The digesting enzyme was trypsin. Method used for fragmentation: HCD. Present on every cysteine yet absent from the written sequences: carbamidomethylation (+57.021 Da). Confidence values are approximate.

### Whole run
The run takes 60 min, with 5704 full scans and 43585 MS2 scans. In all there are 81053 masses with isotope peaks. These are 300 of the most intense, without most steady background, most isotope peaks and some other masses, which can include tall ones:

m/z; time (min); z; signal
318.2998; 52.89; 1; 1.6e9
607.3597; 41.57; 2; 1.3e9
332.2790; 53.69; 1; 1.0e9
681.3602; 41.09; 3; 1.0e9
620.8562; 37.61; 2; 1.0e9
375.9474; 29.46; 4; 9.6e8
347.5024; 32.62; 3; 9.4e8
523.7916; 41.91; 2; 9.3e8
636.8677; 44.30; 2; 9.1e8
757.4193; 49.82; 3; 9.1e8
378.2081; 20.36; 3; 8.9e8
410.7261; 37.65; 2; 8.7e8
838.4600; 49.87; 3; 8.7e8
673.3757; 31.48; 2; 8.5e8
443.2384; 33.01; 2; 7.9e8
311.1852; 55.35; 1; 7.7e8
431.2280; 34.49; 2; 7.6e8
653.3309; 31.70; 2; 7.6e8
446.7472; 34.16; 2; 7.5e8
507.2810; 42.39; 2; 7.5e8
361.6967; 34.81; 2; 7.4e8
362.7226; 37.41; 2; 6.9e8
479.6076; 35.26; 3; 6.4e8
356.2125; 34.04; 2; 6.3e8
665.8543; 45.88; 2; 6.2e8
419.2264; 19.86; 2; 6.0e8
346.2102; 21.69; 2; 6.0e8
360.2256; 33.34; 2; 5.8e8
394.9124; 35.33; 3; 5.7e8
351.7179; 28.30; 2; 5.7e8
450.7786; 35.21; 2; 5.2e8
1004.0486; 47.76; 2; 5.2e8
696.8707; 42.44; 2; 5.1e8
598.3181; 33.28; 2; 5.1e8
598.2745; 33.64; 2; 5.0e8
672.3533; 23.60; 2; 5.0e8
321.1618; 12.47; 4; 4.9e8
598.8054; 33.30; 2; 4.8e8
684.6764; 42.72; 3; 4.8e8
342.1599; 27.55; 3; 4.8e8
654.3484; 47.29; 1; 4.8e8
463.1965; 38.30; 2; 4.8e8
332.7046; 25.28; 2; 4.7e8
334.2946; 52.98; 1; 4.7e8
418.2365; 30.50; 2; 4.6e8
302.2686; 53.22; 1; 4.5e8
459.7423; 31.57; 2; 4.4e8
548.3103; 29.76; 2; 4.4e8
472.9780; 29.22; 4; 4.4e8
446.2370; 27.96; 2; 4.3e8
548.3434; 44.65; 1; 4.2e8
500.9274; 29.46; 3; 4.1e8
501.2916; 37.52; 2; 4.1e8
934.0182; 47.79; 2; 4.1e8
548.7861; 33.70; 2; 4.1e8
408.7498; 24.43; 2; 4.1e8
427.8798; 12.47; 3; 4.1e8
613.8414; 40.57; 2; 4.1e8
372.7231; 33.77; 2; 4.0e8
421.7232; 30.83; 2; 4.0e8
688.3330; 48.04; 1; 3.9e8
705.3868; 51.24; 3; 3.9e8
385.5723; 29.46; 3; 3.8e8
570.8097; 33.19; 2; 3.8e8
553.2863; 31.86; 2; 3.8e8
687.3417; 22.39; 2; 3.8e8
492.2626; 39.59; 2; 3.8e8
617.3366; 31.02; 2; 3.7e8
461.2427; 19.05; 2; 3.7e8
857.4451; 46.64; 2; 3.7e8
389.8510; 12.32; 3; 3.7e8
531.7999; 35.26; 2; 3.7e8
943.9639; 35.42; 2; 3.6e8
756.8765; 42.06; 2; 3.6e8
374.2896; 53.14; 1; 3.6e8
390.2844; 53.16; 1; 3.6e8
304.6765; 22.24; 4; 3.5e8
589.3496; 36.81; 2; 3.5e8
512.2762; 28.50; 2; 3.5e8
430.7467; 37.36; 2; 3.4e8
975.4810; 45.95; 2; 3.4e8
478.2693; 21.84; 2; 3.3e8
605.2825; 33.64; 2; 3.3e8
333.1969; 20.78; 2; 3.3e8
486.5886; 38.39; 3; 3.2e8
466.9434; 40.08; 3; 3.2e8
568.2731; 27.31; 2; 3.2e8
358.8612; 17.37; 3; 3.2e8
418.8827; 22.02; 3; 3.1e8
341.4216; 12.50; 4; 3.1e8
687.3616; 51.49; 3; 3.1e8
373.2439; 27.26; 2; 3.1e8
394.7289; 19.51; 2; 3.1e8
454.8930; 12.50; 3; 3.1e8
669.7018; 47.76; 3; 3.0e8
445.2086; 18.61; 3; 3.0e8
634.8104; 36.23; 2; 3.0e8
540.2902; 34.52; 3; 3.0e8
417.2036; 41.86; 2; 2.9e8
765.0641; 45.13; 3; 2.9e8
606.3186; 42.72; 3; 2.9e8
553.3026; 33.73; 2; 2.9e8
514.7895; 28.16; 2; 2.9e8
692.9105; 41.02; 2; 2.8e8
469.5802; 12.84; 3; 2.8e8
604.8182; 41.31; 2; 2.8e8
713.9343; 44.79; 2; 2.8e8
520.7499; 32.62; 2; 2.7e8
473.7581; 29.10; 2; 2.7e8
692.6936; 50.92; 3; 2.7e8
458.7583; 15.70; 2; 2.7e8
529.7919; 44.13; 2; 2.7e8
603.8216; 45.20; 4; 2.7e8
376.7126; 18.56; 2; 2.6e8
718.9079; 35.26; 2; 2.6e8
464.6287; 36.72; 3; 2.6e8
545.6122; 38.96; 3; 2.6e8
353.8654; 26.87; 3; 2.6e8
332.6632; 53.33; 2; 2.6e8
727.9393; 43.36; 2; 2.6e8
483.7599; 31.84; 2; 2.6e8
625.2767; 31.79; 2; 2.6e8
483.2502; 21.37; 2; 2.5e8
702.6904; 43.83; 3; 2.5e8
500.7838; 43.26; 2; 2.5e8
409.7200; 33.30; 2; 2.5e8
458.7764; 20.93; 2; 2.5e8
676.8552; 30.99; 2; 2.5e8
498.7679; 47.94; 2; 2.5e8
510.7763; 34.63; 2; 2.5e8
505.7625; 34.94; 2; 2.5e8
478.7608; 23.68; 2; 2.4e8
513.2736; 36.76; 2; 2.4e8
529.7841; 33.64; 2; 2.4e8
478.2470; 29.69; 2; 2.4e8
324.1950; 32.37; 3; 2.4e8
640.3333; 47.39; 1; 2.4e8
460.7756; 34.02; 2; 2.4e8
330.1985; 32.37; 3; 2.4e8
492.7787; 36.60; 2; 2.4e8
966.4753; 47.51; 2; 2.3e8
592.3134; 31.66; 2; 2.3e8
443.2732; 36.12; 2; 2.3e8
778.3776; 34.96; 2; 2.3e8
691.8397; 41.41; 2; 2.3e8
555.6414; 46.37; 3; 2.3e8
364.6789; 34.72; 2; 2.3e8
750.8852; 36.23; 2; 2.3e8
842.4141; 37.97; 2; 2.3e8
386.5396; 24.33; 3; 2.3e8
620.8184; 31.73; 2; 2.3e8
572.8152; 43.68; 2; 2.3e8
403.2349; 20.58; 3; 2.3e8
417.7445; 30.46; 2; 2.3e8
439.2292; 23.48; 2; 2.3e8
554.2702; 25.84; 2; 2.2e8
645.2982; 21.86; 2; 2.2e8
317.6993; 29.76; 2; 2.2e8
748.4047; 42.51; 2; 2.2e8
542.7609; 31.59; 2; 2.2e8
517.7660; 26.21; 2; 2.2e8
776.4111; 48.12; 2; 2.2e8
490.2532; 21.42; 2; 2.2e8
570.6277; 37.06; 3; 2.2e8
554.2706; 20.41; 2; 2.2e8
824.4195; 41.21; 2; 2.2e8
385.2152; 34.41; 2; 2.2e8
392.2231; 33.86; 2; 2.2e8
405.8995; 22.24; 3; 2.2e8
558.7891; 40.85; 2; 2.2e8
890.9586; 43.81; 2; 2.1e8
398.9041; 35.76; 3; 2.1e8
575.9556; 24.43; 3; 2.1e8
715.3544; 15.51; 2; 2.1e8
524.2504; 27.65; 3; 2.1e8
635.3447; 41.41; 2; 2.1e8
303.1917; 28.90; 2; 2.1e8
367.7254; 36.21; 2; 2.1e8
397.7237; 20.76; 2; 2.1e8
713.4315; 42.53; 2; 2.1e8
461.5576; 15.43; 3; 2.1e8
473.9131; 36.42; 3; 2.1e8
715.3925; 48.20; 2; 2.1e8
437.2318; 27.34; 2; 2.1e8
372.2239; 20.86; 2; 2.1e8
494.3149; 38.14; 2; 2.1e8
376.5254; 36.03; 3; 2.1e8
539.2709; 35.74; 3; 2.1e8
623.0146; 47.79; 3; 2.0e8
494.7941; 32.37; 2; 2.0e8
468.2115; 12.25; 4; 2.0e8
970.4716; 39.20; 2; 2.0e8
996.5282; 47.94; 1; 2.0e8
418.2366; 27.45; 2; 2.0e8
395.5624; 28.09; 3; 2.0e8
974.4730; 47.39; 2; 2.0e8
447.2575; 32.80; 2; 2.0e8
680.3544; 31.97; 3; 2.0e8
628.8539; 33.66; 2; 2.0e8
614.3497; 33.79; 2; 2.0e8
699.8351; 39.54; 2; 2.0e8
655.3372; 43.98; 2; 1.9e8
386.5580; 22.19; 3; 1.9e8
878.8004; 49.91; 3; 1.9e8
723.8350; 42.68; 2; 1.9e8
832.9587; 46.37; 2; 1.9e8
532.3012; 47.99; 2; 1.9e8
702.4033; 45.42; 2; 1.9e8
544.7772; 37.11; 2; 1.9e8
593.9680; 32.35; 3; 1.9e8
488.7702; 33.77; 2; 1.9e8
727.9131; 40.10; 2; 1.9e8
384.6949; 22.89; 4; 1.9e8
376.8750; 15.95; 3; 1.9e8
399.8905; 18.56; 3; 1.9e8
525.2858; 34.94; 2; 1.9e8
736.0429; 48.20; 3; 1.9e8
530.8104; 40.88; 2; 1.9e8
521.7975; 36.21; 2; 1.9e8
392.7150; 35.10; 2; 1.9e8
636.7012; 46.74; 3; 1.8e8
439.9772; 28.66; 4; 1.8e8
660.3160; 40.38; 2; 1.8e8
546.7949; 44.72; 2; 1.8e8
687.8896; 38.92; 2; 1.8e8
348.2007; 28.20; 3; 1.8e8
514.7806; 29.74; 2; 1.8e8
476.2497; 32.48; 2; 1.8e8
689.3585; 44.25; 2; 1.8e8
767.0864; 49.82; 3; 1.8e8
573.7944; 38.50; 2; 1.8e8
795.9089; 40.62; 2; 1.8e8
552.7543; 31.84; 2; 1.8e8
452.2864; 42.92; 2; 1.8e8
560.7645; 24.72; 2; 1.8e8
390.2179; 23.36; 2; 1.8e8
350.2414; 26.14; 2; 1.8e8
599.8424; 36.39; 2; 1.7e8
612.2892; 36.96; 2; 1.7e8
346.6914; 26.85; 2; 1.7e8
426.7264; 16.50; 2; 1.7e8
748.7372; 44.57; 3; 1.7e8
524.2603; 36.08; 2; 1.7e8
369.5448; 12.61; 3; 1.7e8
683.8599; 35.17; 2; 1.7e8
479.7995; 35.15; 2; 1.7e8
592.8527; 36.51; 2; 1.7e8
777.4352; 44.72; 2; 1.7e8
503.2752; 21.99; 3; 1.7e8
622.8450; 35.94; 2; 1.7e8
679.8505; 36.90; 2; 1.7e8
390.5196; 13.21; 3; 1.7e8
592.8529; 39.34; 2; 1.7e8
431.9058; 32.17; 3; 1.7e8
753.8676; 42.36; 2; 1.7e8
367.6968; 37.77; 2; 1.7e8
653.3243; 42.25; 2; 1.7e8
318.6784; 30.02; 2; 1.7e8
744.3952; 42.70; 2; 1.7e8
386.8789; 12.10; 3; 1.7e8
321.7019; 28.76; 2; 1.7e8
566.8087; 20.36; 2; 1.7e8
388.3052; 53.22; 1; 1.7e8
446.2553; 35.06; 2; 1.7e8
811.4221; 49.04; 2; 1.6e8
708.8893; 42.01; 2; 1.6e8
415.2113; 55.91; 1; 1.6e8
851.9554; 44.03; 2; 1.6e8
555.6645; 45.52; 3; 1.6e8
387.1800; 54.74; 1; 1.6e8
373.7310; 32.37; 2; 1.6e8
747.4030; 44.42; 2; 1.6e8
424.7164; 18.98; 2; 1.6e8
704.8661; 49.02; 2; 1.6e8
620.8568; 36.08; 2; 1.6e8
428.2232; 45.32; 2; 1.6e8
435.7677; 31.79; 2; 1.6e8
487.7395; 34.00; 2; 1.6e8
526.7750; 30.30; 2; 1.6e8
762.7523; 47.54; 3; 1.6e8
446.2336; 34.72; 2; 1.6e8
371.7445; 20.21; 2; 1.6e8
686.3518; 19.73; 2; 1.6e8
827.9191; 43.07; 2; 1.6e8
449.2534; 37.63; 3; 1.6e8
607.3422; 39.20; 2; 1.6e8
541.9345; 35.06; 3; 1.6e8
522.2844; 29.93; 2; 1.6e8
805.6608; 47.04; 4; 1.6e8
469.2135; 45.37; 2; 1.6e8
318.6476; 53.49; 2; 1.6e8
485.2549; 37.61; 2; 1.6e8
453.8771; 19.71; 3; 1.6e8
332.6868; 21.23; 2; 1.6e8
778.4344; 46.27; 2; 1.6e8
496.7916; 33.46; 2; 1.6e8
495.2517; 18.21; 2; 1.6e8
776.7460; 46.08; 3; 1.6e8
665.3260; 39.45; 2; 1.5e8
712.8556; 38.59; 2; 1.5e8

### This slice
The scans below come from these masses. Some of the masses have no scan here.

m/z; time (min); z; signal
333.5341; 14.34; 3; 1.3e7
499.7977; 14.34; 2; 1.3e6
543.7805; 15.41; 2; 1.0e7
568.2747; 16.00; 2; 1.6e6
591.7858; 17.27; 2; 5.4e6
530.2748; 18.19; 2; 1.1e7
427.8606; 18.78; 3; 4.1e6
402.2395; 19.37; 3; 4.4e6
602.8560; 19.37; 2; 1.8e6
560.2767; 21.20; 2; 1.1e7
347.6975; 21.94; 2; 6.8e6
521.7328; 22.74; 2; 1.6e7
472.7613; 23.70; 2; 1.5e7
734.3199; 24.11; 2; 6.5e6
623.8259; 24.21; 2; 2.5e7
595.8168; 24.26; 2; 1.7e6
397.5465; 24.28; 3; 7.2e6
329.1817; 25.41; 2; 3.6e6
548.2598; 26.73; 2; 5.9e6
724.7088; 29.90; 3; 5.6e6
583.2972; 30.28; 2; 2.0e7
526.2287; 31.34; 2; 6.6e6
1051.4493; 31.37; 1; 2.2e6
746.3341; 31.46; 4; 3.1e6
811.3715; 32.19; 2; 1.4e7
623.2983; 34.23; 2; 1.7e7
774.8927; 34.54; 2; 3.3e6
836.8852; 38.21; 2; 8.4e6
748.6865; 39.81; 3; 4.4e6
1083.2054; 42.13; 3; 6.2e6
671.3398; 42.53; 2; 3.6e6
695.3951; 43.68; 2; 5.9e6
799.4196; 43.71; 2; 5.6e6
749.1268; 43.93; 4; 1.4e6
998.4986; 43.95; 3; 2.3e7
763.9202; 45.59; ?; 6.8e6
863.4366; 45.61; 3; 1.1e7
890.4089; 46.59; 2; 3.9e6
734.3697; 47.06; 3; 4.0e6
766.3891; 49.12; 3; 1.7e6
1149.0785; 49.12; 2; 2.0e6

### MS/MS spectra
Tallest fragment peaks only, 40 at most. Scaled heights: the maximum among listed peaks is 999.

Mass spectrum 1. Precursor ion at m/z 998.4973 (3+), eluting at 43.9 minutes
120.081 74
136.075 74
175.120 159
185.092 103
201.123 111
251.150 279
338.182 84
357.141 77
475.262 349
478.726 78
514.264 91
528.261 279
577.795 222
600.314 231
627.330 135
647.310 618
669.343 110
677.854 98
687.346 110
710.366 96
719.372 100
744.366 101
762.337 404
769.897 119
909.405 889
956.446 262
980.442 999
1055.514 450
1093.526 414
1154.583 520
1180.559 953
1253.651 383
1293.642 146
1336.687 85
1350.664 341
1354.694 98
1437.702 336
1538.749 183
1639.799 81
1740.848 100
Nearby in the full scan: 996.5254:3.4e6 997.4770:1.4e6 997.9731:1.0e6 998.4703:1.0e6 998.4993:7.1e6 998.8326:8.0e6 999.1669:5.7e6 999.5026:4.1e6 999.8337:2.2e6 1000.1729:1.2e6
Ranked matches:
- LHSYVSGPDVVVTTTSGISLAFDGDSNVR | very high, 99%
Ions assigned: 980.442: y(9), 1180.559: y(11), 909.405: y(8), 647.310: y(6), 1154.583: b(11), 1055.514: b(10), 1093.526: y(10), 762.337: y(7), 1253.651: b(12), 475.262: y(4), 1350.664: y(13), 1437.702: y(14), 528.261: b(10)++, 251.150: b(2), 956.446: b(9), 600.314: b(5), 577.795: b(11)++, 1538.749: y(15), 175.120: y(1), 1293.642: y(12), 627.330: b(12)++, 769.897: b(15)-H2O++, 201.123: int VT, 687.346: b(6), 744.366: b(7), 719.372: b(14)-H2O++, 1740.848: y(17), 677.854: b(13)++, 1354.694: b(13), 1336.687: b(13)-H2O, 338.182: b(3), 1639.799: y(16), 478.726: b(9)++, 357.141: int SGPD, 120.081: imm. F, 136.075: imm. Y

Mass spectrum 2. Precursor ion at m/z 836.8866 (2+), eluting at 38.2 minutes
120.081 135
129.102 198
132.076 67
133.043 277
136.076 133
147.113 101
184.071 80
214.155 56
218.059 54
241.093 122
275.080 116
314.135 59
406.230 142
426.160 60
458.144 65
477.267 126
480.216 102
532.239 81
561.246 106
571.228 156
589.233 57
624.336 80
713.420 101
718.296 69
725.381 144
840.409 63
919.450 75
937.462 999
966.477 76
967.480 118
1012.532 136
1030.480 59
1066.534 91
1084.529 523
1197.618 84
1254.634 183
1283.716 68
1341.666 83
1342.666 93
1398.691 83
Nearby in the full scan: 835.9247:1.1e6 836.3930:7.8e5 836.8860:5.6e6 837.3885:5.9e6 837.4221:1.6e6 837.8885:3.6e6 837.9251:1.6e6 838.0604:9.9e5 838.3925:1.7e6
Ranked matches:
- GGCGSGLFPDTFASTAK | very high, 99%
Ions assigned: 937.462: y(9), 1084.529: y(10), 133.043: imm. C(cam), 129.102: y(1)-H2O, 1254.634: y(12), 571.228: b(7)-H2O, 725.381: y(7), 406.230: y(4), 120.081: imm. F, 477.267: y(5), 275.080: b(3), 561.246: a(7), 147.113: y(1), 1342.666: y(13) isotope, 1197.618: y(11), 1398.691: y(14), 1341.666: y(13), 532.239: int PDTFA, 624.336: y(6), 919.450: y(9)-H2O, 718.296: b(8)-H2O, 458.144: b(6)-H2O, 840.409: y(8), 314.135: int PDT, 589.233: b(7), 218.059: int GC

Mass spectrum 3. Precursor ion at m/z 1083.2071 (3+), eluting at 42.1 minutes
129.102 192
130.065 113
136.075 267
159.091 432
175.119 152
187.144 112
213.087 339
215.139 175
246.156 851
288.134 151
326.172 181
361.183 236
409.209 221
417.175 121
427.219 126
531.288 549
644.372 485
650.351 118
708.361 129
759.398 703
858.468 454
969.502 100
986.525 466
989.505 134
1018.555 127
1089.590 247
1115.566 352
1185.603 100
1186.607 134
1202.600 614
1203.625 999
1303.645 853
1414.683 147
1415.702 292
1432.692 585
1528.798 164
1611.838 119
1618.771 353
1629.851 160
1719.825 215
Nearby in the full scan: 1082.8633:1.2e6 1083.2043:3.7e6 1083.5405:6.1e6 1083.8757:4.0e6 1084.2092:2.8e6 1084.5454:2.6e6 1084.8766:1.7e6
Ranked matches:
- LSYGSK[Methyl]PTGLANPDLTWETSEQVDLGLDAR | moderate, 65%
Ions assigned: 1203.625: b(12), 1303.645: y(12), 246.156: y(2), 759.398: y(7), 1202.600: y(11), 1432.692: y(13), 531.288: y(5), 644.372: y(6), 986.525: y(9), 858.468: y(8), 159.091: imm. W, 1618.771: y(14), 1115.566: y(10), 213.087: int PD, 1415.702: b(14), 136.075: imm. Y, 1089.590: b(11), 361.183: y(3), 1719.825: y(15), 326.172: int PDL, 215.139: int LT, 1528.798: b(15), 1629.851: b(16), 175.119: y(1), 288.134: int TW, 1414.683: y(13)-H2O, 1186.607: b(12)-NH3, 708.361: b(14)++, 1018.555: b(10), 427.219: int PDLT, 417.175: int TWE, 1611.838: b(16)-H2O, 650.351: b(6), 187.144: int LT-CO, 969.502: y(9)-NH3

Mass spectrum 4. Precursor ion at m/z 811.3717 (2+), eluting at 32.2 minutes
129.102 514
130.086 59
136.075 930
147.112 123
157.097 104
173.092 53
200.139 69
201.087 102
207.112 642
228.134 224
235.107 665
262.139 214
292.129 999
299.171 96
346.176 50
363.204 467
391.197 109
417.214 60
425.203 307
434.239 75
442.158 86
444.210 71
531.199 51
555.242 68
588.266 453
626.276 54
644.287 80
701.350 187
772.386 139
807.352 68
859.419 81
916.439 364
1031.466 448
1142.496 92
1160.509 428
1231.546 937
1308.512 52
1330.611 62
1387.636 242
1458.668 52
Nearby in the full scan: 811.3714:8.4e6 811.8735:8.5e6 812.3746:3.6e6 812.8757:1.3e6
Ranked matches:
- YAGVAEDGSALYYDK | very high, 99%
Ions assigned: 292.129: b(3), 1231.546: y(11), 136.075: imm. Y, 235.107: b(2), 207.112: a(2), 129.102: y(1)-H2O, 363.204: a(4), 588.266: y(4), 1031.466: y(9), 1160.509: y(10), 916.439: y(8), 425.203: y(3), 1387.636: y(13), 228.134: int AGV, 262.139: y(2), 701.350: y(5), 772.386: y(6), 147.112: y(1), 391.197: b(4), 157.097: int GV, 201.087: int AE, 299.171: int AGVA, 1142.496: y(10)-H2O, 442.158: int YYD, 859.419: y(7), 555.242: int LYYD, 1330.611: y(12), 130.086: y(1)-NH3, 173.092: int AE-CO, 1458.668: y(14)

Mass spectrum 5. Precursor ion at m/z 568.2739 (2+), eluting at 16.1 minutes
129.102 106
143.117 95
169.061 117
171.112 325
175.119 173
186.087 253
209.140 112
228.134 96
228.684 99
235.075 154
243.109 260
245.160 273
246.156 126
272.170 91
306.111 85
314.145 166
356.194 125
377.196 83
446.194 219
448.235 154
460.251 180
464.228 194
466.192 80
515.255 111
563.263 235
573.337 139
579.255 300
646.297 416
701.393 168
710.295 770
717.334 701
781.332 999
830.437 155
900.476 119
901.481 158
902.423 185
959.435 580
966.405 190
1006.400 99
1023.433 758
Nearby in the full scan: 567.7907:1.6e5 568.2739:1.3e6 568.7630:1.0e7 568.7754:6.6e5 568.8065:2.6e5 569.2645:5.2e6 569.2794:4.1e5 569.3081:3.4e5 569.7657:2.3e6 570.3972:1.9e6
Ranked matches:
- M[Oxidation]SAEQISTPR | high, 90%
Ions assigned: 460.251: y(4), 175.119: y(1), 701.393: y(6), 901.481: y(8), 830.437: y(7), 235.075: b(2), 573.337: y(5), 356.194: y(3)-NH3, 272.170: y(2), 306.111: b(3)

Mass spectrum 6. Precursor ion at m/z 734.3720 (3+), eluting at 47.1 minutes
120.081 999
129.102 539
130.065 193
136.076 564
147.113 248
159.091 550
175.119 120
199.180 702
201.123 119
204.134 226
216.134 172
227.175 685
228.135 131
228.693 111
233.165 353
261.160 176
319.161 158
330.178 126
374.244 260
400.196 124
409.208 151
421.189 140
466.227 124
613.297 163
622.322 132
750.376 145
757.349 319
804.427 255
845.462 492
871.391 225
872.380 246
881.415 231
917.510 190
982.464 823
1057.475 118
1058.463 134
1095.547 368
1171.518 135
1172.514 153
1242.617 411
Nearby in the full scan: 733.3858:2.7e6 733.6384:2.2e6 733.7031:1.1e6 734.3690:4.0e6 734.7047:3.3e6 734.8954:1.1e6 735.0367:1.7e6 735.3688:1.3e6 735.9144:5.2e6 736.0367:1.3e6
Ranked matches:
- SKNPLTYIINWNGSFFDGK | very high, 99%
Ions assigned: 120.081: imm. F, 136.076: imm. Y, 159.091: imm. W, 129.102: y(1)-H2O, 757.349: y(7), 804.427: b(7), 147.113: y(1), 204.134: y(2), 871.391: y(8), 917.510: b(8), 216.134: b(2), 613.297: y(5), 319.161: y(3), 1172.514: y(10) isotope, 1171.518: y(10), 330.178: b(3), 466.227: y(4), 1057.475: y(9)

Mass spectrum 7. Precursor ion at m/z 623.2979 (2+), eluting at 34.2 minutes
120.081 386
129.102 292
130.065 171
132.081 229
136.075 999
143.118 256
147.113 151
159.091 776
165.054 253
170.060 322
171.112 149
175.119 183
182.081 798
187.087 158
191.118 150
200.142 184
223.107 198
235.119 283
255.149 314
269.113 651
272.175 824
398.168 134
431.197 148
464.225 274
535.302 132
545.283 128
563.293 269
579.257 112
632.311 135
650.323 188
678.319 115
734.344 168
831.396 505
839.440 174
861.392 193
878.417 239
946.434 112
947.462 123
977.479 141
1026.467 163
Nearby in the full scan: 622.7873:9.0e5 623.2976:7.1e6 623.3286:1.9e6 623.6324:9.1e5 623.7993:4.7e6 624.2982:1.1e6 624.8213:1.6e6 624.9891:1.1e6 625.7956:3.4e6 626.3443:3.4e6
Ranked matches:
- WIDPHTGAVSY | very high, 99%
Ions assigned: 136.075: imm. Y, 272.175: a(2), 182.081: y(1), 159.091: imm. W, 269.113: y(2), 831.396: y(8), 235.119: int PH, 464.225: int PHTGA, 563.293: int PHTGAV, 143.118: int AV-CO, 878.417: b(8), 734.344: y(7), 171.112: int AV, 977.479: b(9), 946.434: y(9)

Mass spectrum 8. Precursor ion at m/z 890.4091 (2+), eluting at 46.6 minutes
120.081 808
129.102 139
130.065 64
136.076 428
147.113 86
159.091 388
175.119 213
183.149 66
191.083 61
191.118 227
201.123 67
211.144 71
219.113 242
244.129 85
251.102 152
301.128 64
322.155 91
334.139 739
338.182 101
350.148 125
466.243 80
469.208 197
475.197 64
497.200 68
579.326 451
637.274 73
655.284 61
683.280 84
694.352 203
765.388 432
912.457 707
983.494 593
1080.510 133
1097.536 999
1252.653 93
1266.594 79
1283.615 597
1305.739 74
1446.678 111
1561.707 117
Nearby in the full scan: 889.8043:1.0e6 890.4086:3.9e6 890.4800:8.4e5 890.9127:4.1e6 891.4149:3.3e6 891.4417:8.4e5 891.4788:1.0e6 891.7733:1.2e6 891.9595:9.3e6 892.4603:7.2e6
Ranked matches:
- FADYWNAFADLQYR | very high, 99%
Ions assigned: 1097.536: y(9), 120.081: imm. F, 334.139: b(3), 912.457: y(7), 1283.615: y(10), 983.494: y(8), 579.326: y(4), 765.388: y(6), 136.076: imm. Y, 159.091: imm. W, 219.113: b(2), 191.118: a(2), 175.119: y(1), 694.352: y(5), 469.208: a(4), 1080.510: y(9)-NH3, 350.148: int YW, 1561.707: y(12), 1446.678: y(11), 338.182: y(2), 322.155: int YW-CO, 683.280: b(5), 466.243: y(3), 1266.594: y(10)-NH3, 497.200: b(4), 301.128: int WN, 655.284: a(5)

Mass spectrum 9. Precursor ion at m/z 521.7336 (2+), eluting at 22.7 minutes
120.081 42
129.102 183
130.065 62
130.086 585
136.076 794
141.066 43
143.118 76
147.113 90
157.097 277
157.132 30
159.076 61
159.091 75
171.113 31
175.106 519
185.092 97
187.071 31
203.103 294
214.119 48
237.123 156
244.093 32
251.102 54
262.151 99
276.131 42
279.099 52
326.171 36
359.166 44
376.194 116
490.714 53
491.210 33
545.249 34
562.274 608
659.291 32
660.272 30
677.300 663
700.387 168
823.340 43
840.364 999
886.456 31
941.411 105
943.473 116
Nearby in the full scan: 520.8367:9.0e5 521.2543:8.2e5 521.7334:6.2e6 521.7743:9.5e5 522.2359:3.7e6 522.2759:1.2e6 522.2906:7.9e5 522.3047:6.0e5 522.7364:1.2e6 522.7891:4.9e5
Ranked matches:
- TTYDWNSR | very high, 99%
Ions assigned: 840.364: y(6), 136.076: imm. Y, 677.300: y(5), 562.274: y(4), 175.106: a(2), 203.103: b(2), 376.194: y(3), 941.411: y(7), 262.151: y(2), 185.092: b(2)-H2O, 159.091: imm. W, 251.102: int YD-CO, 279.099: int YD, 359.166: y(3)-NH3, 823.340: y(6)-NH3, 545.249: y(4)-NH3, 659.291: y(5)-H2O, 660.272: y(5)-NH3

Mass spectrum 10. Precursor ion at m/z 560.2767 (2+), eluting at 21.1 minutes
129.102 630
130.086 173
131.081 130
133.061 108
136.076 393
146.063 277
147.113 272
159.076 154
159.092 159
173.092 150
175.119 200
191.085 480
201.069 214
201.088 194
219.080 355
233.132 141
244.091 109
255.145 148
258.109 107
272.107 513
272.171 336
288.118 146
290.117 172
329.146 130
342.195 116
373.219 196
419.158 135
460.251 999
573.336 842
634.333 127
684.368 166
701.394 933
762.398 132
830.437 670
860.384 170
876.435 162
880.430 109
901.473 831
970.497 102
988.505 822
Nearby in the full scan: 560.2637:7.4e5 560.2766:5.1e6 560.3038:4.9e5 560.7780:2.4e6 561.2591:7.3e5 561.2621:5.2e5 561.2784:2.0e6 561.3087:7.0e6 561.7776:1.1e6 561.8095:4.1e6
Relative to scan 5, this peptide measures about 15.99 Da lighter. Shared peaks include scan 5's y(1), y(2), y(4), y(5), y(6), y(7) and y(8). Shifted by that mass: scan 5's b(2) to 219.080, b(3) to 290.117.
Ranked matches:
- MSAEQISTPR | very high, 99%
Ions assigned: 460.251: y(4), 701.394: y(6), 573.336: y(5), 901.473: y(8), 988.505: y(9), 830.437: y(7), 272.107: b(3)-H2O, 191.085: a(2), 219.080: b(2), 272.171: y(2), 201.069: b(2)-H2O, 175.119: y(1), 373.219: y(3), 201.088: int AE, 290.117: b(3), 684.368: y(6)-NH3, 159.076: int SA, 173.092: int AE-CO, 255.145: y(2)-NH3, 288.118: int SAE, 419.158: b(4), 329.146: int AEQ, 131.081: int SA-CO, 342.195: y(6)-H2O++, 258.109: int EQ, 970.497: y(9)-H2O

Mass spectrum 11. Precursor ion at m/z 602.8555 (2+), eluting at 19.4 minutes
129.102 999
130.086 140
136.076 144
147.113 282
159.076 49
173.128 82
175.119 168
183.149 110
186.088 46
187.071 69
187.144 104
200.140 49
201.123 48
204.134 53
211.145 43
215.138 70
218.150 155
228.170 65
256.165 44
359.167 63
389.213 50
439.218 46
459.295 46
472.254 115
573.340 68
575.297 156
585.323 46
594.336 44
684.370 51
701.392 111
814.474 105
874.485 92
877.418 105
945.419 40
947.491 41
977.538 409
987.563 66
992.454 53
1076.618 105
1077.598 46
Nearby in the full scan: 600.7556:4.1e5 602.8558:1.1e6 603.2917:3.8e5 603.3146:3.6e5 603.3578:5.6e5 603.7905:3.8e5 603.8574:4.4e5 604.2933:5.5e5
Ranked matches:
- KVYLQNGAIAK | very high, 99%
Ions assigned: 129.102: y(1)-H2O, 977.538: y(9), 147.113: y(1), 218.150: y(2), 136.076: imm. Y, 130.086: y(1)-NH3, 701.392: y(7), 814.474: y(8), 1076.618: y(10), 874.485: b(8), 573.340: y(6), 987.563: b(9), 228.170: b(2), 684.370: y(7)-NH3, 200.140: y(2)-H2O, 201.123: y(2)-NH3, 459.295: y(5), 594.336: precursor-NH3++, 256.165: int AIA, 211.145: b(2)-NH3

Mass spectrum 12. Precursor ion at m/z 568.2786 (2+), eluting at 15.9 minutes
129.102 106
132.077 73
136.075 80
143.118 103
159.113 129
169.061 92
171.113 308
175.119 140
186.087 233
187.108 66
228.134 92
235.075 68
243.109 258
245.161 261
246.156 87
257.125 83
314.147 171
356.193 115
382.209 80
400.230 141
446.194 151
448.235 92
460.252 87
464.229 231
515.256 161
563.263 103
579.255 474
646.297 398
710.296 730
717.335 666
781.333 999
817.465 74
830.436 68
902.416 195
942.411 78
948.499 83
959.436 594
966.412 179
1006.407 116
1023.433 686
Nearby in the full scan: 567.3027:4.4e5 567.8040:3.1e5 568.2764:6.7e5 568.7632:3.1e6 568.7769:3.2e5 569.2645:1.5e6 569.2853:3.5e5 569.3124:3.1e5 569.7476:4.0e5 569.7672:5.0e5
Ranked matches:
- M[Oxidation]SAEQISTPR | very low, 35%
Ions assigned: 175.119: y(1), 356.193: y(3)-NH3, 460.252: y(4), 830.436: y(7), 235.075: b(2)

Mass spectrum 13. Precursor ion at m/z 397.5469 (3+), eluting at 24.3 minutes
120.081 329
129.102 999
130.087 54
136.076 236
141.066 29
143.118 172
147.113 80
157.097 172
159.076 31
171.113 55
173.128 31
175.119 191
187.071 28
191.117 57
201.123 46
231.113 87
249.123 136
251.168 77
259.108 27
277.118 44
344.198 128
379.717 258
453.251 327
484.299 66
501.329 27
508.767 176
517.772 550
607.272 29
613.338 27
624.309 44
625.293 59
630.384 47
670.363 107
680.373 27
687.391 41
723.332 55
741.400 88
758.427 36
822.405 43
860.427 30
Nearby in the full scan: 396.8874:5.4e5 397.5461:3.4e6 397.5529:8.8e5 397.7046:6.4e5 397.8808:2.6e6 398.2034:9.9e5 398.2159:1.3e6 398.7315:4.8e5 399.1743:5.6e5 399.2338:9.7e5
Ranked matches:
- GVEFAGEGIRR | very high, 99%
Ions assigned: 129.102: a(2), 517.772: y(9)++, 120.081: imm. F, 453.251: y(8)++, 379.717: y(7)++, 175.119: y(1), 508.767: b(10)++, 157.097: b(2), 143.118: int GI-CO, 249.123: int EF-CO, 344.198: y(6)++, 670.363: y(6)-NH3, 741.400: y(7)-NH3, 251.168: y(4)++, 484.299: y(4)-NH3, 171.113: int GI, 277.118: int EF, 687.391: y(6), 758.427: y(7), 159.076: int GE-CO, 187.071: int GE, 613.338: y(5)-NH3, 259.108: int EF-H2O, 501.329: y(4)

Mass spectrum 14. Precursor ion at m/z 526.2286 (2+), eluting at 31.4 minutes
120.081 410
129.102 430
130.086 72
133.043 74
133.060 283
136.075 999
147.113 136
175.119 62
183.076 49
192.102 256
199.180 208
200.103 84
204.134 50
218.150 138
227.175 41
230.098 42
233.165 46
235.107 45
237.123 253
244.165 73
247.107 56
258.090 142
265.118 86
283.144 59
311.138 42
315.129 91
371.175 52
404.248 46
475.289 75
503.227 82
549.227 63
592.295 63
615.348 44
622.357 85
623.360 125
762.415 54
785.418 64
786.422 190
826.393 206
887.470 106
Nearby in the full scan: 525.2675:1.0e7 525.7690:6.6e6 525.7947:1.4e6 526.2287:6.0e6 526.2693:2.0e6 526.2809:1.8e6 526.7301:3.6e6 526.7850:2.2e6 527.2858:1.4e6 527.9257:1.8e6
Ranked matches:
- AQDFSPCLN | high, 95%
Ions assigned: 120.081: imm. F, 133.060: y(1), 315.129: b(3), 200.103: b(2), 503.227: y(4), 133.043: imm. C(cam), 549.227: b(5), 183.076: b(2)-NH3

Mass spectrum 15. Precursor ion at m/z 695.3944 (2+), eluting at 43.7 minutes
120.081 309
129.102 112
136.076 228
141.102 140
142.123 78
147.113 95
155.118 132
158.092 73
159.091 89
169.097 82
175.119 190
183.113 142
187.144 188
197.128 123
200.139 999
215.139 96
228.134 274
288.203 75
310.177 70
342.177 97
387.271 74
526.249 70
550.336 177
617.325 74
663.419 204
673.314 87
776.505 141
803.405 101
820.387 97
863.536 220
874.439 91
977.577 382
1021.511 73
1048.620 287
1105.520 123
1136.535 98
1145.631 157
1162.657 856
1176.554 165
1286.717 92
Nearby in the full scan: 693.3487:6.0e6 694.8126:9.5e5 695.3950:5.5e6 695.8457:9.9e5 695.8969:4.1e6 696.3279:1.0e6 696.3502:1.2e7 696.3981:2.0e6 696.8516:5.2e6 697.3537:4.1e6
Ranked matches:
- NINANSLLYVIR | very high, 99%
Ions assigned: 200.139: a(2), 1162.657: y(10), 977.577: y(8), 1048.620: y(9), 228.134: b(2), 136.076: imm. Y, 863.536: y(7), 663.419: y(5), 175.119: y(1), 550.336: y(4), 1145.631: y(10)-NH3, 776.505: y(6), 342.177: b(3), 288.203: y(2), 387.271: y(3), 158.092: y(1)-NH3

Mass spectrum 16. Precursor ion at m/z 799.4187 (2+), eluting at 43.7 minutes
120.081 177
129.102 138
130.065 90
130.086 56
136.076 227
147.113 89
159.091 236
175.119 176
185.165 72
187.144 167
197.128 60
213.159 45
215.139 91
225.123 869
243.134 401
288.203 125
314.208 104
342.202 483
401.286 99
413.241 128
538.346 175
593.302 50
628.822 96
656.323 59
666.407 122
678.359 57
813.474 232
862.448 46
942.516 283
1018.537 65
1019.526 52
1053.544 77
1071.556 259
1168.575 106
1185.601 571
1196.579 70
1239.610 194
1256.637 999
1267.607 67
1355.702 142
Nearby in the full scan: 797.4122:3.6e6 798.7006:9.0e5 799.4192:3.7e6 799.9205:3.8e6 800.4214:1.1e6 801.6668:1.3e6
Ranked matches:
- [Acetyl]-SLVANEEFQHILR | very high, 99%
Ions assigned: 1256.637: y(10), 225.123: b(2)-H2O, 1185.601: y(9), 342.202: b(3), 243.134: b(2), 942.516: y(7), 1071.556: y(8), 813.474: y(6), 1239.610: y(10)-NH3, 120.081: imm. F, 175.119: y(1), 538.346: y(4), 1355.702: y(11), 413.241: b(4), 288.203: y(2), 666.407: y(5), 1168.575: y(9)-NH3, 314.208: a(3), 401.286: y(3), 628.822: y(10)++, 215.139: a(2), 1053.544: y(8)-H2O, 185.165: int LV-CO, 656.323: b(6), 678.359: y(11)++, 593.302: y(9)++, 213.159: int LV

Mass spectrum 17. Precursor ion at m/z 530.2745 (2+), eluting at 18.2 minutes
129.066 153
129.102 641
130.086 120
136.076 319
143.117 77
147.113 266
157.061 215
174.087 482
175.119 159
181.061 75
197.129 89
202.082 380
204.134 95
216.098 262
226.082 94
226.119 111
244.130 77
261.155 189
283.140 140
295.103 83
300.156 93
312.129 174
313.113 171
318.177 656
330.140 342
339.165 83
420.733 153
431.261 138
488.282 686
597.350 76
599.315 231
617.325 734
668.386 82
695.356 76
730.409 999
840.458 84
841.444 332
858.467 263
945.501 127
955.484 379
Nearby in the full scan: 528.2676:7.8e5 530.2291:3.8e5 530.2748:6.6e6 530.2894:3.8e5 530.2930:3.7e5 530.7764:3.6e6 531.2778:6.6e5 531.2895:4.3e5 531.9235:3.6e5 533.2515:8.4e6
Ranked matches:
- NSQLEGIGNK | very high, 99%
Ions assigned: 730.409: y(7), 617.325: y(6), 488.282: y(5), 318.177: y(3), 129.102: y(1)-H2O, 174.087: a(2), 202.082: b(2), 330.140: b(3), 841.444: y(8)-NH3, 147.113: y(1), 858.467: y(8), 216.098: int SQ, 599.315: y(6)-H2O, 261.155: y(2), 312.129: b(3)-H2O, 313.113: b(3)-NH3, 420.733: y(8)-H2O++, 431.261: y(4), 945.501: y(9), 130.086: y(1)-NH3, 300.156: int LEG, 840.458: y(8)-H2O, 244.130: y(2)-NH3

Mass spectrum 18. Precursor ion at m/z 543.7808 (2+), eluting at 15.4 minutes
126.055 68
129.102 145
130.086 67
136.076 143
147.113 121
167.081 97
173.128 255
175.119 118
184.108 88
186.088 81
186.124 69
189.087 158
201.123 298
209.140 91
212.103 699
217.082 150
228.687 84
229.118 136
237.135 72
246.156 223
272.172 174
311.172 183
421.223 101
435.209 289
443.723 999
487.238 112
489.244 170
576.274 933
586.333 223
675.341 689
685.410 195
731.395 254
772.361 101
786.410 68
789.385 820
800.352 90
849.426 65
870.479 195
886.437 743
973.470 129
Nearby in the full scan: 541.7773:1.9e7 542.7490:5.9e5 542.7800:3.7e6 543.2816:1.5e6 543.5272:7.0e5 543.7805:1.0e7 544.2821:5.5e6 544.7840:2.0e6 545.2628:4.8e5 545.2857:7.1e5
Ranked matches:
- ISPNVSNEAR | very high, 99%
Ions assigned: 443.723: y(8)++, 576.274: y(5), 789.385: y(7), 886.437: y(8), 212.103: int PN, 675.341: y(6), 201.123: b(2), 435.209: y(8)-NH3++, 173.128: a(2), 246.156: y(2), 311.172: int PNV, 489.244: y(4), 973.470: y(9), 175.119: y(1), 487.238: y(9)++, 772.361: y(7)-NH3, 184.108: int PN-CO

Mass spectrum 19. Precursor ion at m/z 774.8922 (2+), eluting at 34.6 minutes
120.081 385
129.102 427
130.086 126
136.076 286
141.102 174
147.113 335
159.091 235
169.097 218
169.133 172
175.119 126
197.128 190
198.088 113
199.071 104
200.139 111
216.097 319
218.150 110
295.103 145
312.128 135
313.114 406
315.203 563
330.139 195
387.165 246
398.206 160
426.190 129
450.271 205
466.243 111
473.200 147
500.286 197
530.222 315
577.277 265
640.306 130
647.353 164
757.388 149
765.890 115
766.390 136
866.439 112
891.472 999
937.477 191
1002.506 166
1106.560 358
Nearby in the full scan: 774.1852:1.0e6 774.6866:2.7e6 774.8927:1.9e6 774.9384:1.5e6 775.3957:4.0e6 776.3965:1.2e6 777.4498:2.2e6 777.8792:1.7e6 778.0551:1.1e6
Ranked matches:
- QSNLSQPFFGQPAK | very high, 99%
Ions assigned: 891.472: y(8), 315.203: y(3), 129.102: y(1)-H2O, 313.114: b(3)-NH3, 120.081: imm. F, 1106.560: y(10), 147.113: y(1), 216.097: b(2), 577.277: int PFFGQ, 169.097: int PA, 500.286: y(5), 330.139: b(3), 141.102: int PA-CO, 1002.506: y(9)-NH3, 647.353: y(6), 766.390: precursor-H2O++ isotope, 312.128: b(3)-H2O, 640.306: b(6)-H2O, 130.086: y(1)-NH3, 765.890: precursor-H2O++, 198.088: b(2)-H2O, 200.139: y(2)-H2O, 218.150: y(2), 199.071: b(2)-NH3

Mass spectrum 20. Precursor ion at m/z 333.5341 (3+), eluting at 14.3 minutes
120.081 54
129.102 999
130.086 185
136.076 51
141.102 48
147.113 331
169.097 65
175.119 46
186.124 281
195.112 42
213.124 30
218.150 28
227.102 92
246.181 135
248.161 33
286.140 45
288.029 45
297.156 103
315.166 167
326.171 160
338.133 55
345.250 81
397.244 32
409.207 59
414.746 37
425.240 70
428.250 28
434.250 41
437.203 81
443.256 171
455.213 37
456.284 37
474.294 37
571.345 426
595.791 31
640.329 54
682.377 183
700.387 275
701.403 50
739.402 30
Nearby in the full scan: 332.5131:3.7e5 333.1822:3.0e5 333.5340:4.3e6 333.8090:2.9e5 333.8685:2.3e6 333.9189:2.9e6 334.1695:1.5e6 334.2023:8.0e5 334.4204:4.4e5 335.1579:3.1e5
Ranked matches:
- IGKEPEVVK | very high, 99%
Ions assigned: 129.102: y(1)-H2O, 571.345: y(5), 147.113: y(1), 186.124: int GK, 700.387: y(6), 130.086: y(1)-NH3, 682.377: y(6)-H2O, 443.256: y(8)++, 315.166: int GKE, 326.171: int PEV, 246.181: y(2), 297.156: int GKE-H2O, 227.102: int EP, 345.250: y(3), 425.240: int PEVV, 141.102: b(3)-H2O++, 434.250: y(8)-H2O++, 414.746: y(7)++, 455.213: int EPEV, 474.294: y(4), 456.284: y(4)-H2O, 428.250: b(4)

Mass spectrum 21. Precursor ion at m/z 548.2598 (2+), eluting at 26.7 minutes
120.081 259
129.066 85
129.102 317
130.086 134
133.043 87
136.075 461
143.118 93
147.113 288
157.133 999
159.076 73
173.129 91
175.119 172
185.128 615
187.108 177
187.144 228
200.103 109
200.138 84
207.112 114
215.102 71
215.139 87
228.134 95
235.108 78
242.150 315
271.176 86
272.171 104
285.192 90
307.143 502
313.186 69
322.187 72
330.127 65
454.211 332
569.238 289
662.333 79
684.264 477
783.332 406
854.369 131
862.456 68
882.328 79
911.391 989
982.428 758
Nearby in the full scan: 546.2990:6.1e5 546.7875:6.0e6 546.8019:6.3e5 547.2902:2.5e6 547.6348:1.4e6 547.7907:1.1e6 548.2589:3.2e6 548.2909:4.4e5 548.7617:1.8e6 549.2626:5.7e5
Ranked matches:
- IAGAVDDFCK | very high, 99%
Ions assigned: 157.133: a(2), 911.391: y(8), 982.428: y(9), 185.128: b(2), 307.143: y(2), 684.264: y(5), 783.332: y(6), 454.211: y(3), 129.102: y(1)-H2O, 242.150: b(3), 569.238: y(4), 147.113: y(1), 120.081: imm. F, 187.108: int VD-CO, 130.086: y(1)-NH3, 854.369: y(7), 200.103: int AGA, 228.134: int GAV, 285.192: a(4), 133.043: imm. C(cam), 129.066: int AG, 215.102: int VD, 313.186: b(4), 330.127: int VDD

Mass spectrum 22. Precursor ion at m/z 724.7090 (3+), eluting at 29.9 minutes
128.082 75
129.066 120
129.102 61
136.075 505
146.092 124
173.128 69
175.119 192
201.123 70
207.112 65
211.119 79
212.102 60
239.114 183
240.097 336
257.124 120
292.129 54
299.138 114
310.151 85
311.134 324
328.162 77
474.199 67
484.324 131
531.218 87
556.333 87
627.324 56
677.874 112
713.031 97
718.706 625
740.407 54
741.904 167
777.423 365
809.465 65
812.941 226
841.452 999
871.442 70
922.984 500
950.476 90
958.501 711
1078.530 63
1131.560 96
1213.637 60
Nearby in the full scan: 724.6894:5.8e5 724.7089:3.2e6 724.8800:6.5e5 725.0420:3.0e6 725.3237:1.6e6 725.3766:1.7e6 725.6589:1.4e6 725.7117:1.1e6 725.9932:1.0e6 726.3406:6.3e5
Ranked matches:
- QQAYGAAQNEATIGREPLVR | very high, 99%
Ions assigned: 841.452: y(16)++, 958.501: y(18)++, 718.706: precursor-H2O+++, 136.075: imm. Y, 922.984: y(17)++, 777.423: y(14)++, 240.097: b(2)-NH3, 311.134: b(3)-NH3, 812.941: y(15)++, 175.119: y(1), 239.114: b(2)-H2O, 741.904: y(13)++, 484.324: y(4), 257.124: b(2), 129.066: int GA, 677.874: y(12)++, 556.333: y(10)++, 531.218: b(5)-NH3, 310.151: b(3)-H2O, 328.162: b(3), 474.199: b(4)-NH3, 809.465: y(7)-NH3, 292.129: int AYG

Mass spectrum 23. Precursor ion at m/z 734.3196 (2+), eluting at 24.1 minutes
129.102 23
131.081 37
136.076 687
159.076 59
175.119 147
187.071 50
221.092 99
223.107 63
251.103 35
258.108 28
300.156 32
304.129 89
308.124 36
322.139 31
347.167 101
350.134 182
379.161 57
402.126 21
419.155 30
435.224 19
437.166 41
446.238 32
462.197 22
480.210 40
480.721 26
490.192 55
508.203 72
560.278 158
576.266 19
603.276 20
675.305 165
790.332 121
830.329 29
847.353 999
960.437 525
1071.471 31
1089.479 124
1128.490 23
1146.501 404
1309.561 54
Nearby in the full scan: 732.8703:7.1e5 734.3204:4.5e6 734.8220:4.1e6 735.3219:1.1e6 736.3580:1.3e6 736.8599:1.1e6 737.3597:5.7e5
Ranked matches:
- ASYGEIGDDNVGDR | very high, 99%
Ions assigned: 847.353: y(8), 136.076: imm. Y, 960.437: y(9), 1146.501: y(11), 350.134: int YGE, 675.305: y(6), 560.278: y(5), 175.119: y(1), 1089.479: y(10), 790.332: y(7), 347.167: y(3), 221.092: int YG, 304.129: b(3)-H2O, 508.203: b(5), 223.107: int SY-CO, 159.076: b(2), 379.161: b(4), 490.192: b(5)-H2O, 1309.561: y(12), 187.071: int GE, 437.166: int SYGE, 480.210: a(5), 131.081: a(2), 308.124: int SYG, 251.103: int SY, 300.156: int GEI, 446.238: y(4), 322.139: b(3), 1071.471: y(10)-H2O, 830.329: y(8)-NH3, 480.721: y(9)++, 1128.490: y(11)-H2O, 402.126: int GDDN, 603.276: b(6)-H2O

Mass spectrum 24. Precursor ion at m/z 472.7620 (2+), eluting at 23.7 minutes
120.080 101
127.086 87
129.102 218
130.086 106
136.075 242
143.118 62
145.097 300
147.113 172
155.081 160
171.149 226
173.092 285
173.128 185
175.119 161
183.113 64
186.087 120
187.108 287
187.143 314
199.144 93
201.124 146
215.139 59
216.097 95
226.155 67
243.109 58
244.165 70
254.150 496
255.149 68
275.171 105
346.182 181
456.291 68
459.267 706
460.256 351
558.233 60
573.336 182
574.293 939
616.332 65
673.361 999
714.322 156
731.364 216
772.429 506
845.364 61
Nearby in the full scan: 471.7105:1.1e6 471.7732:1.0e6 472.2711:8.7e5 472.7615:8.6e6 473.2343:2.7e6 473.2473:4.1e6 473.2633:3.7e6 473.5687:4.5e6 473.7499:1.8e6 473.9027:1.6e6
Ranked matches:
- ATVVDLGNR | very high, 99%
Ions assigned: 673.361: y(6), 574.293: y(5), 459.267: y(4), 772.429: y(7), 254.150: b(3)-H2O, 145.097: a(2), 173.092: b(2), 171.149: int VV-CO, 173.128: int TV-CO, 346.182: y(3), 175.119: y(1), 155.081: b(2)-H2O, 201.124: int TV, 199.144: int VV, 244.165: a(3), 183.113: int TV-H2O

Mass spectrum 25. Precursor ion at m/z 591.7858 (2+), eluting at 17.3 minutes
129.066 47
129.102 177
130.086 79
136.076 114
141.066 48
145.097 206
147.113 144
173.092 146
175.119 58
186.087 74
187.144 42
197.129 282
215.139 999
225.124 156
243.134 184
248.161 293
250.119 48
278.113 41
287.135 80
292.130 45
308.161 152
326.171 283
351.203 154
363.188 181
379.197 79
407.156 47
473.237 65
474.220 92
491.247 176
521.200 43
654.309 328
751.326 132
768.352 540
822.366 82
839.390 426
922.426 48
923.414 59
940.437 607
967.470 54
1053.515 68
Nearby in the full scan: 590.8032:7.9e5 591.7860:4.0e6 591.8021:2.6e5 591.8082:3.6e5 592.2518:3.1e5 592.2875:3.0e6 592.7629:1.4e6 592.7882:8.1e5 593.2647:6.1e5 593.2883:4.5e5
Ranked matches:
- ELTANYQDTK | very high, 99%
Ions assigned: 215.139: a(2), 940.437: y(8), 768.352: y(6), 839.390: y(7), 654.309: y(5), 248.161: y(2), 326.171: b(3)-H2O, 145.097: int TA-CO, 243.134: b(2), 363.188: y(3), 129.102: y(1)-H2O, 491.247: y(4), 225.124: b(2)-H2O, 173.092: int TA, 147.113: y(1), 751.326: y(6)-NH3, 136.076: imm. Y, 474.220: y(4)-NH3, 822.366: y(7)-NH3, 287.135: int TAN, 130.086: y(1)-NH3, 186.087: int AN, 1053.515: y(9), 473.237: y(4)-H2O, 923.414: y(8)-NH3, 922.426: y(8)-H2O, 250.119: int NY-CO, 407.156: int YQD, 292.130: int YQ, 521.200: int NYQD, 278.113: int NY

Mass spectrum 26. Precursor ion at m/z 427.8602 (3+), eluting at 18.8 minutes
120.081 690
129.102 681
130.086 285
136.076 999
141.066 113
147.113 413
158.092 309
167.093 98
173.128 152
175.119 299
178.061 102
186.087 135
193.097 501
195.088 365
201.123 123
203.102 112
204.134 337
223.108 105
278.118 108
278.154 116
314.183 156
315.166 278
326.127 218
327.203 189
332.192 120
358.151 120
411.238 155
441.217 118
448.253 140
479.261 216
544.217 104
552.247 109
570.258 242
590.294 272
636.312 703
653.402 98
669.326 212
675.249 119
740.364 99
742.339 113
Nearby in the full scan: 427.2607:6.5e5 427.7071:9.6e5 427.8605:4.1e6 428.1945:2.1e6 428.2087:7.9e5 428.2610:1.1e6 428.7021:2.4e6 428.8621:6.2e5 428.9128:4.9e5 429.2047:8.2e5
Ranked matches:
- MGHYADQFQGK | very high, 99%
Ions assigned: 136.076: imm. Y, 120.081: imm. F, 129.102: y(1)-H2O, 147.113: y(1), 195.088: int GH, 204.134: y(2), 158.092: int QG-CO, 130.086: y(1)-NH3, 315.166: y(3)-NH3, 590.294: y(5)-NH3, 326.127: b(3), 479.261: y(4), 314.183: y(3)-H2O, 186.087: int QG, 332.192: y(3), 358.151: int GHY, 675.249: b(6), 167.093: int GH-CO

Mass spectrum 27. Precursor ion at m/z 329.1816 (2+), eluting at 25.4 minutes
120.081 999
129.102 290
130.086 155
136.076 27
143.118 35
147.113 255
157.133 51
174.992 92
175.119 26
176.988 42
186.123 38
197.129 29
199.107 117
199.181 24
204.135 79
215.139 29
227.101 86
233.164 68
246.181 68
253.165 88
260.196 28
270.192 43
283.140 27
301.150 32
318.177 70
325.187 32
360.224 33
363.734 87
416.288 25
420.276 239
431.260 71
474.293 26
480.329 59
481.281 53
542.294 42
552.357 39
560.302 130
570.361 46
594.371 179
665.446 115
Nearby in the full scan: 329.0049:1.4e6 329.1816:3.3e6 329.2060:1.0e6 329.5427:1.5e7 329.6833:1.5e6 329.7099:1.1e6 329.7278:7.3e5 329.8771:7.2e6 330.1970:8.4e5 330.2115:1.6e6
Ranked matches: not identified

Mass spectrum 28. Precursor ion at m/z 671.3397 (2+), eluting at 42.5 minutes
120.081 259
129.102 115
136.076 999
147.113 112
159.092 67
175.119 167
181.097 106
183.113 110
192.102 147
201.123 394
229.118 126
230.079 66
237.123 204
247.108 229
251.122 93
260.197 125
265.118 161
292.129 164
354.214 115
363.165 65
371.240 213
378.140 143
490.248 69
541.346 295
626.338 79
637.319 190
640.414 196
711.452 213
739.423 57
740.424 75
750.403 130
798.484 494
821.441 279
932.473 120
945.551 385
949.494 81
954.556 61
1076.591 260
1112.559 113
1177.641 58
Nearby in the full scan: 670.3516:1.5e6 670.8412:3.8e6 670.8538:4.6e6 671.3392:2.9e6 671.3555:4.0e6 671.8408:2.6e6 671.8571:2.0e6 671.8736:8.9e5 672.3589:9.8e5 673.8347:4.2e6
Ranked matches:
- EVYQAIFDDLK isolated at M+1 | very high, 99%
Ions assigned: 136.076: imm. Y, 201.123: a(2), 821.441: y(7), 120.081: imm. F, 637.319: y(5), 292.129: int YQ, 750.403: y(6), 229.118: b(2), 260.197: y(2), 932.473: y(8)-NH3, 129.102: y(1)-H2O, 1112.559: y(9), 147.113: y(1), 949.494: y(8), 490.248: y(4), 363.165: int YQA

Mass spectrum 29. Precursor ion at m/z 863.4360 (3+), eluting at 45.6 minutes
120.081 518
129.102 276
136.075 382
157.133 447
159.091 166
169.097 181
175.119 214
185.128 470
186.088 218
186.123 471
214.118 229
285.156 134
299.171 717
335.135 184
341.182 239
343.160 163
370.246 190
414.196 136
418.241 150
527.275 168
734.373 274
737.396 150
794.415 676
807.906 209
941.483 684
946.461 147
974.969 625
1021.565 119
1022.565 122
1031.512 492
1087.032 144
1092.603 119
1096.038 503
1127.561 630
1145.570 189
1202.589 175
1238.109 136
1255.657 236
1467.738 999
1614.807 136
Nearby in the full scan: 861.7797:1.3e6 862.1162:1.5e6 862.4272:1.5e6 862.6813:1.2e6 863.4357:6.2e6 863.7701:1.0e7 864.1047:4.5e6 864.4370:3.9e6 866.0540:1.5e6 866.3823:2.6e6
Ranked matches:
- IANVELGYNFPDKWFGGYVSGVR | very high, 99%
Ions assigned: 1467.738: y(13), 299.171: b(3), 941.483: y(9), 794.415: y(8), 1127.561: y(10), 974.969: y(17)++, 120.081: imm. F, 1096.038: y(19)++, 1031.512: y(18)++, 186.123: int NV-CO, 185.128: b(2), 157.133: a(2), 136.075: imm. Y, 734.373: y(13)++, 341.182: int PDK, 1255.657: y(11), 214.118: int NV, 186.088: int AN, 175.119: y(1), 807.906: y(14)++, 1145.570: y(20)++, 335.135: int GYN, 1202.589: y(21)++, 159.091: imm. W, 343.160: int NVE, 418.241: y(4), 737.396: y(7), 946.461: y(16)++, 1087.032: y(19)-H2O++, 1614.807: y(14), 414.196: int ANVE, 1238.109: y(22)++, 285.156: int ANV

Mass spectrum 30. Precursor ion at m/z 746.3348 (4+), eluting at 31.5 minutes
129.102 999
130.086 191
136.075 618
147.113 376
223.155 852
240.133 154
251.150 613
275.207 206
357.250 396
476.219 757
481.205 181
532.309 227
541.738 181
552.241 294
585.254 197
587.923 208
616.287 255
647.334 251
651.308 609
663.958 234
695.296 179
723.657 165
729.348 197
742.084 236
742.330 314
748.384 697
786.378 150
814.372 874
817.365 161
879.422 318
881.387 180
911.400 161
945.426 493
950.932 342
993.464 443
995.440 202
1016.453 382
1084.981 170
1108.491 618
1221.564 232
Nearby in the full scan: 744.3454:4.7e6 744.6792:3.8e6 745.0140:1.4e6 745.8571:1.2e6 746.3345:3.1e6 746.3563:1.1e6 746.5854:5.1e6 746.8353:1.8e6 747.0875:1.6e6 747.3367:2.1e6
Ranked matches:
- HIDDAVYHMSYGKDEIDNMTDEQKK | very high, 99%
Ions assigned: 129.102: y(1)-H2O, 814.372: b(7), 223.155: a(2), 476.219: b(8)++, 748.384: y(6), 1108.491: y(9), 136.075: imm. Y, 251.150: b(2), 651.308: b(6), 993.464: y(8), 1016.453: y(17)++, 147.113: y(1), 950.932: y(16)++, 879.422: y(7), 742.330: precursor-NH3++++ isotope, 552.241: b(5), 647.334: y(5), 742.084: precursor-NH3++++, 663.958: b(17)+++, 532.309: y(4), 587.923: b(15)+++, 275.207: y(2), 995.440: b(17)++, 585.254: b(10)++, 130.086: y(1)-NH3, 481.205: b(4), 541.738: b(9)++, 881.387: b(15)++, 695.296: b(12)++, 1084.981: y(18)++, 723.657: y(18)+++, 911.400: y(23)+++, 817.365: y(14)-NH3++, 786.378: a(7)

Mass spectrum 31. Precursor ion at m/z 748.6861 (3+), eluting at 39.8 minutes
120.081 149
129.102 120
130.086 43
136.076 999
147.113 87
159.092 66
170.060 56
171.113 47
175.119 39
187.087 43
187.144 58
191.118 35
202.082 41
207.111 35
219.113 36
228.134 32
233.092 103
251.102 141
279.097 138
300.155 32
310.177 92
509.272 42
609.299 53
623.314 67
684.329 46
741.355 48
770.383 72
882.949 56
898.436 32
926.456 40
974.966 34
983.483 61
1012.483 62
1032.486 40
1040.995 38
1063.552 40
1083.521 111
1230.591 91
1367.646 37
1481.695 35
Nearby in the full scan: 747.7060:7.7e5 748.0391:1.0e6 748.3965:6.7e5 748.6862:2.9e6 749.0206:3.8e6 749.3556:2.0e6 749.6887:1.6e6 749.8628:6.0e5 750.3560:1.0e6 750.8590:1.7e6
Ranked matches:
- YDNSGLINHFANQFNAQYK | very high, 99%
Ions assigned: 136.076: imm. Y, 120.081: imm. F, 251.102: a(2), 279.097: b(2), 129.102: y(1)-H2O, 1083.521: y(9), 310.177: y(2), 1230.591: y(10), 147.113: y(1), 770.383: y(6), 623.314: y(5), 1012.483: y(8), 983.483: y(17)++, 882.949: y(15)++, 741.355: y(12)++, 171.113: int GL, 684.329: y(11)++, 130.086: y(1)-NH3, 509.272: y(4), 202.082: int NS, 1032.486: y(18)-NH3++, 926.456: y(16)++, 1040.995: y(18)++, 1367.646: y(11), 219.113: int FA, 191.118: int FA-CO, 1481.695: y(12), 974.966: y(17)-NH3++, 898.436: y(7), 228.134: int IN

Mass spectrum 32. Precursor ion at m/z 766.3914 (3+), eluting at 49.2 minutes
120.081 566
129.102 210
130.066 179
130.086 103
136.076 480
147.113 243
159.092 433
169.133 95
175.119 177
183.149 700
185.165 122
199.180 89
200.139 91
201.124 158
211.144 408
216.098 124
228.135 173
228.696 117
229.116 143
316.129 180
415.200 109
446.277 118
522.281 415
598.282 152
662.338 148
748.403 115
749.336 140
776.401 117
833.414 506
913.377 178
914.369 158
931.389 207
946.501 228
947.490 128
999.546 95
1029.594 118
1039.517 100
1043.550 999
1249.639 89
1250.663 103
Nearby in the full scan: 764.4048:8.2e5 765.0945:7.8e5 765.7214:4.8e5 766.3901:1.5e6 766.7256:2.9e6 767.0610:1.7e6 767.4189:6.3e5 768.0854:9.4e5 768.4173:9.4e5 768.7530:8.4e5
Ranked matches:
- WEVWDNTPLLPLGNTDWLK | very high, 99%
Ions assigned: 1043.550: y(9), 183.149: int PL-CO, 833.414: y(7), 159.092: imm. W, 522.281: y(9)++, 211.144: int PL, 147.113: y(1), 946.501: y(8), 129.102: y(1)-H2O, 931.389: b(7), 316.129: b(2), 913.377: b(7)-H2O, 201.124: int EV-CO, 914.369: b(7)-NH3, 598.282: int PLGNTD, 229.116: int EV, 216.098: int NT, 446.277: y(3), 776.401: y(6), 415.200: b(3), 130.086: y(1)-NH3

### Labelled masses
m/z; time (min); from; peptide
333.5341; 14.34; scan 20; IGKEPEVVK
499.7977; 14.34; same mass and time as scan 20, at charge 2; IGKEPEVVK
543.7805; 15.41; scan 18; ISPNVSNEAR
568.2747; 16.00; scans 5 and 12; M[Oxidation]SAEQISTPR
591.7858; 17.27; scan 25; ELTANYQDTK
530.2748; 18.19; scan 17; NSQLEGIGNK
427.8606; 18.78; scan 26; MGHYADQFQGK
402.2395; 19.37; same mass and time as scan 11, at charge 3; KVYLQNGAIAK
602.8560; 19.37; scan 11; KVYLQNGAIAK
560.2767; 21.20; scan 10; MSAEQISTPR
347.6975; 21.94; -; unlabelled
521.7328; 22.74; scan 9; TTYDWNSR
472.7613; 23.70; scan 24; ATVVDLGNR
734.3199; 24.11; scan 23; ASYGEIGDDNVGDR
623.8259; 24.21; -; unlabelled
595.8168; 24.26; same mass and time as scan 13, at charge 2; GVEFAGEGIRR
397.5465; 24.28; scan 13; GVEFAGEGIRR
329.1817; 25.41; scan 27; unlabelled
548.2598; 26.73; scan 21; IAGAVDDFCK
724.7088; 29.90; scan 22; QQAYGAAQNEATIGREPLVR
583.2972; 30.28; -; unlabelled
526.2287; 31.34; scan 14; AQDFSPCLN
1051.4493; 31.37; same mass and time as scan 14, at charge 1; AQDFSPCLN
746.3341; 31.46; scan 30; HIDDAVYHMSYGKDEIDNMTDEQKK
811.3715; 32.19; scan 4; YAGVAEDGSALYYDK
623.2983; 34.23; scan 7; WIDPHTGAVSY
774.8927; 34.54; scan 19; QSNLSQPFFGQPAK
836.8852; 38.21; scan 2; GGCGSGLFPDTFASTAK
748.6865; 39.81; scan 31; YDNSGLINHFANQFNAQYK
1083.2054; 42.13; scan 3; LSYGSK[Methyl]PTGLANPDLTWETSEQVDLGLDAR (uncertain)
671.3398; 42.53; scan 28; EVYQAIFDDLK isolated at M+1
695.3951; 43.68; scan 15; NINANSLLYVIR
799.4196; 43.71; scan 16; [Acetyl]-SLVANEEFQHILR
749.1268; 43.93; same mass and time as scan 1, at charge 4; LHSYVSGPDVVVTTTSGISLAFDGDSNVR
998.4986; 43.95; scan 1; LHSYVSGPDVVVTTTSGISLAFDGDSNVR
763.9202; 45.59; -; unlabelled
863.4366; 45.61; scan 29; IANVELGYNFPDKWFGGYVSGVR
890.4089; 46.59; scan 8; FADYWNAFADLQYR
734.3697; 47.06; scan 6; SKNPLTYIINWNGSFFDGK
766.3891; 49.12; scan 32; WEVWDNTPLLPLGNTDWLK
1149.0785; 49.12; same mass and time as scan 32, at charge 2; WEVWDNTPLLPLGNTDWLK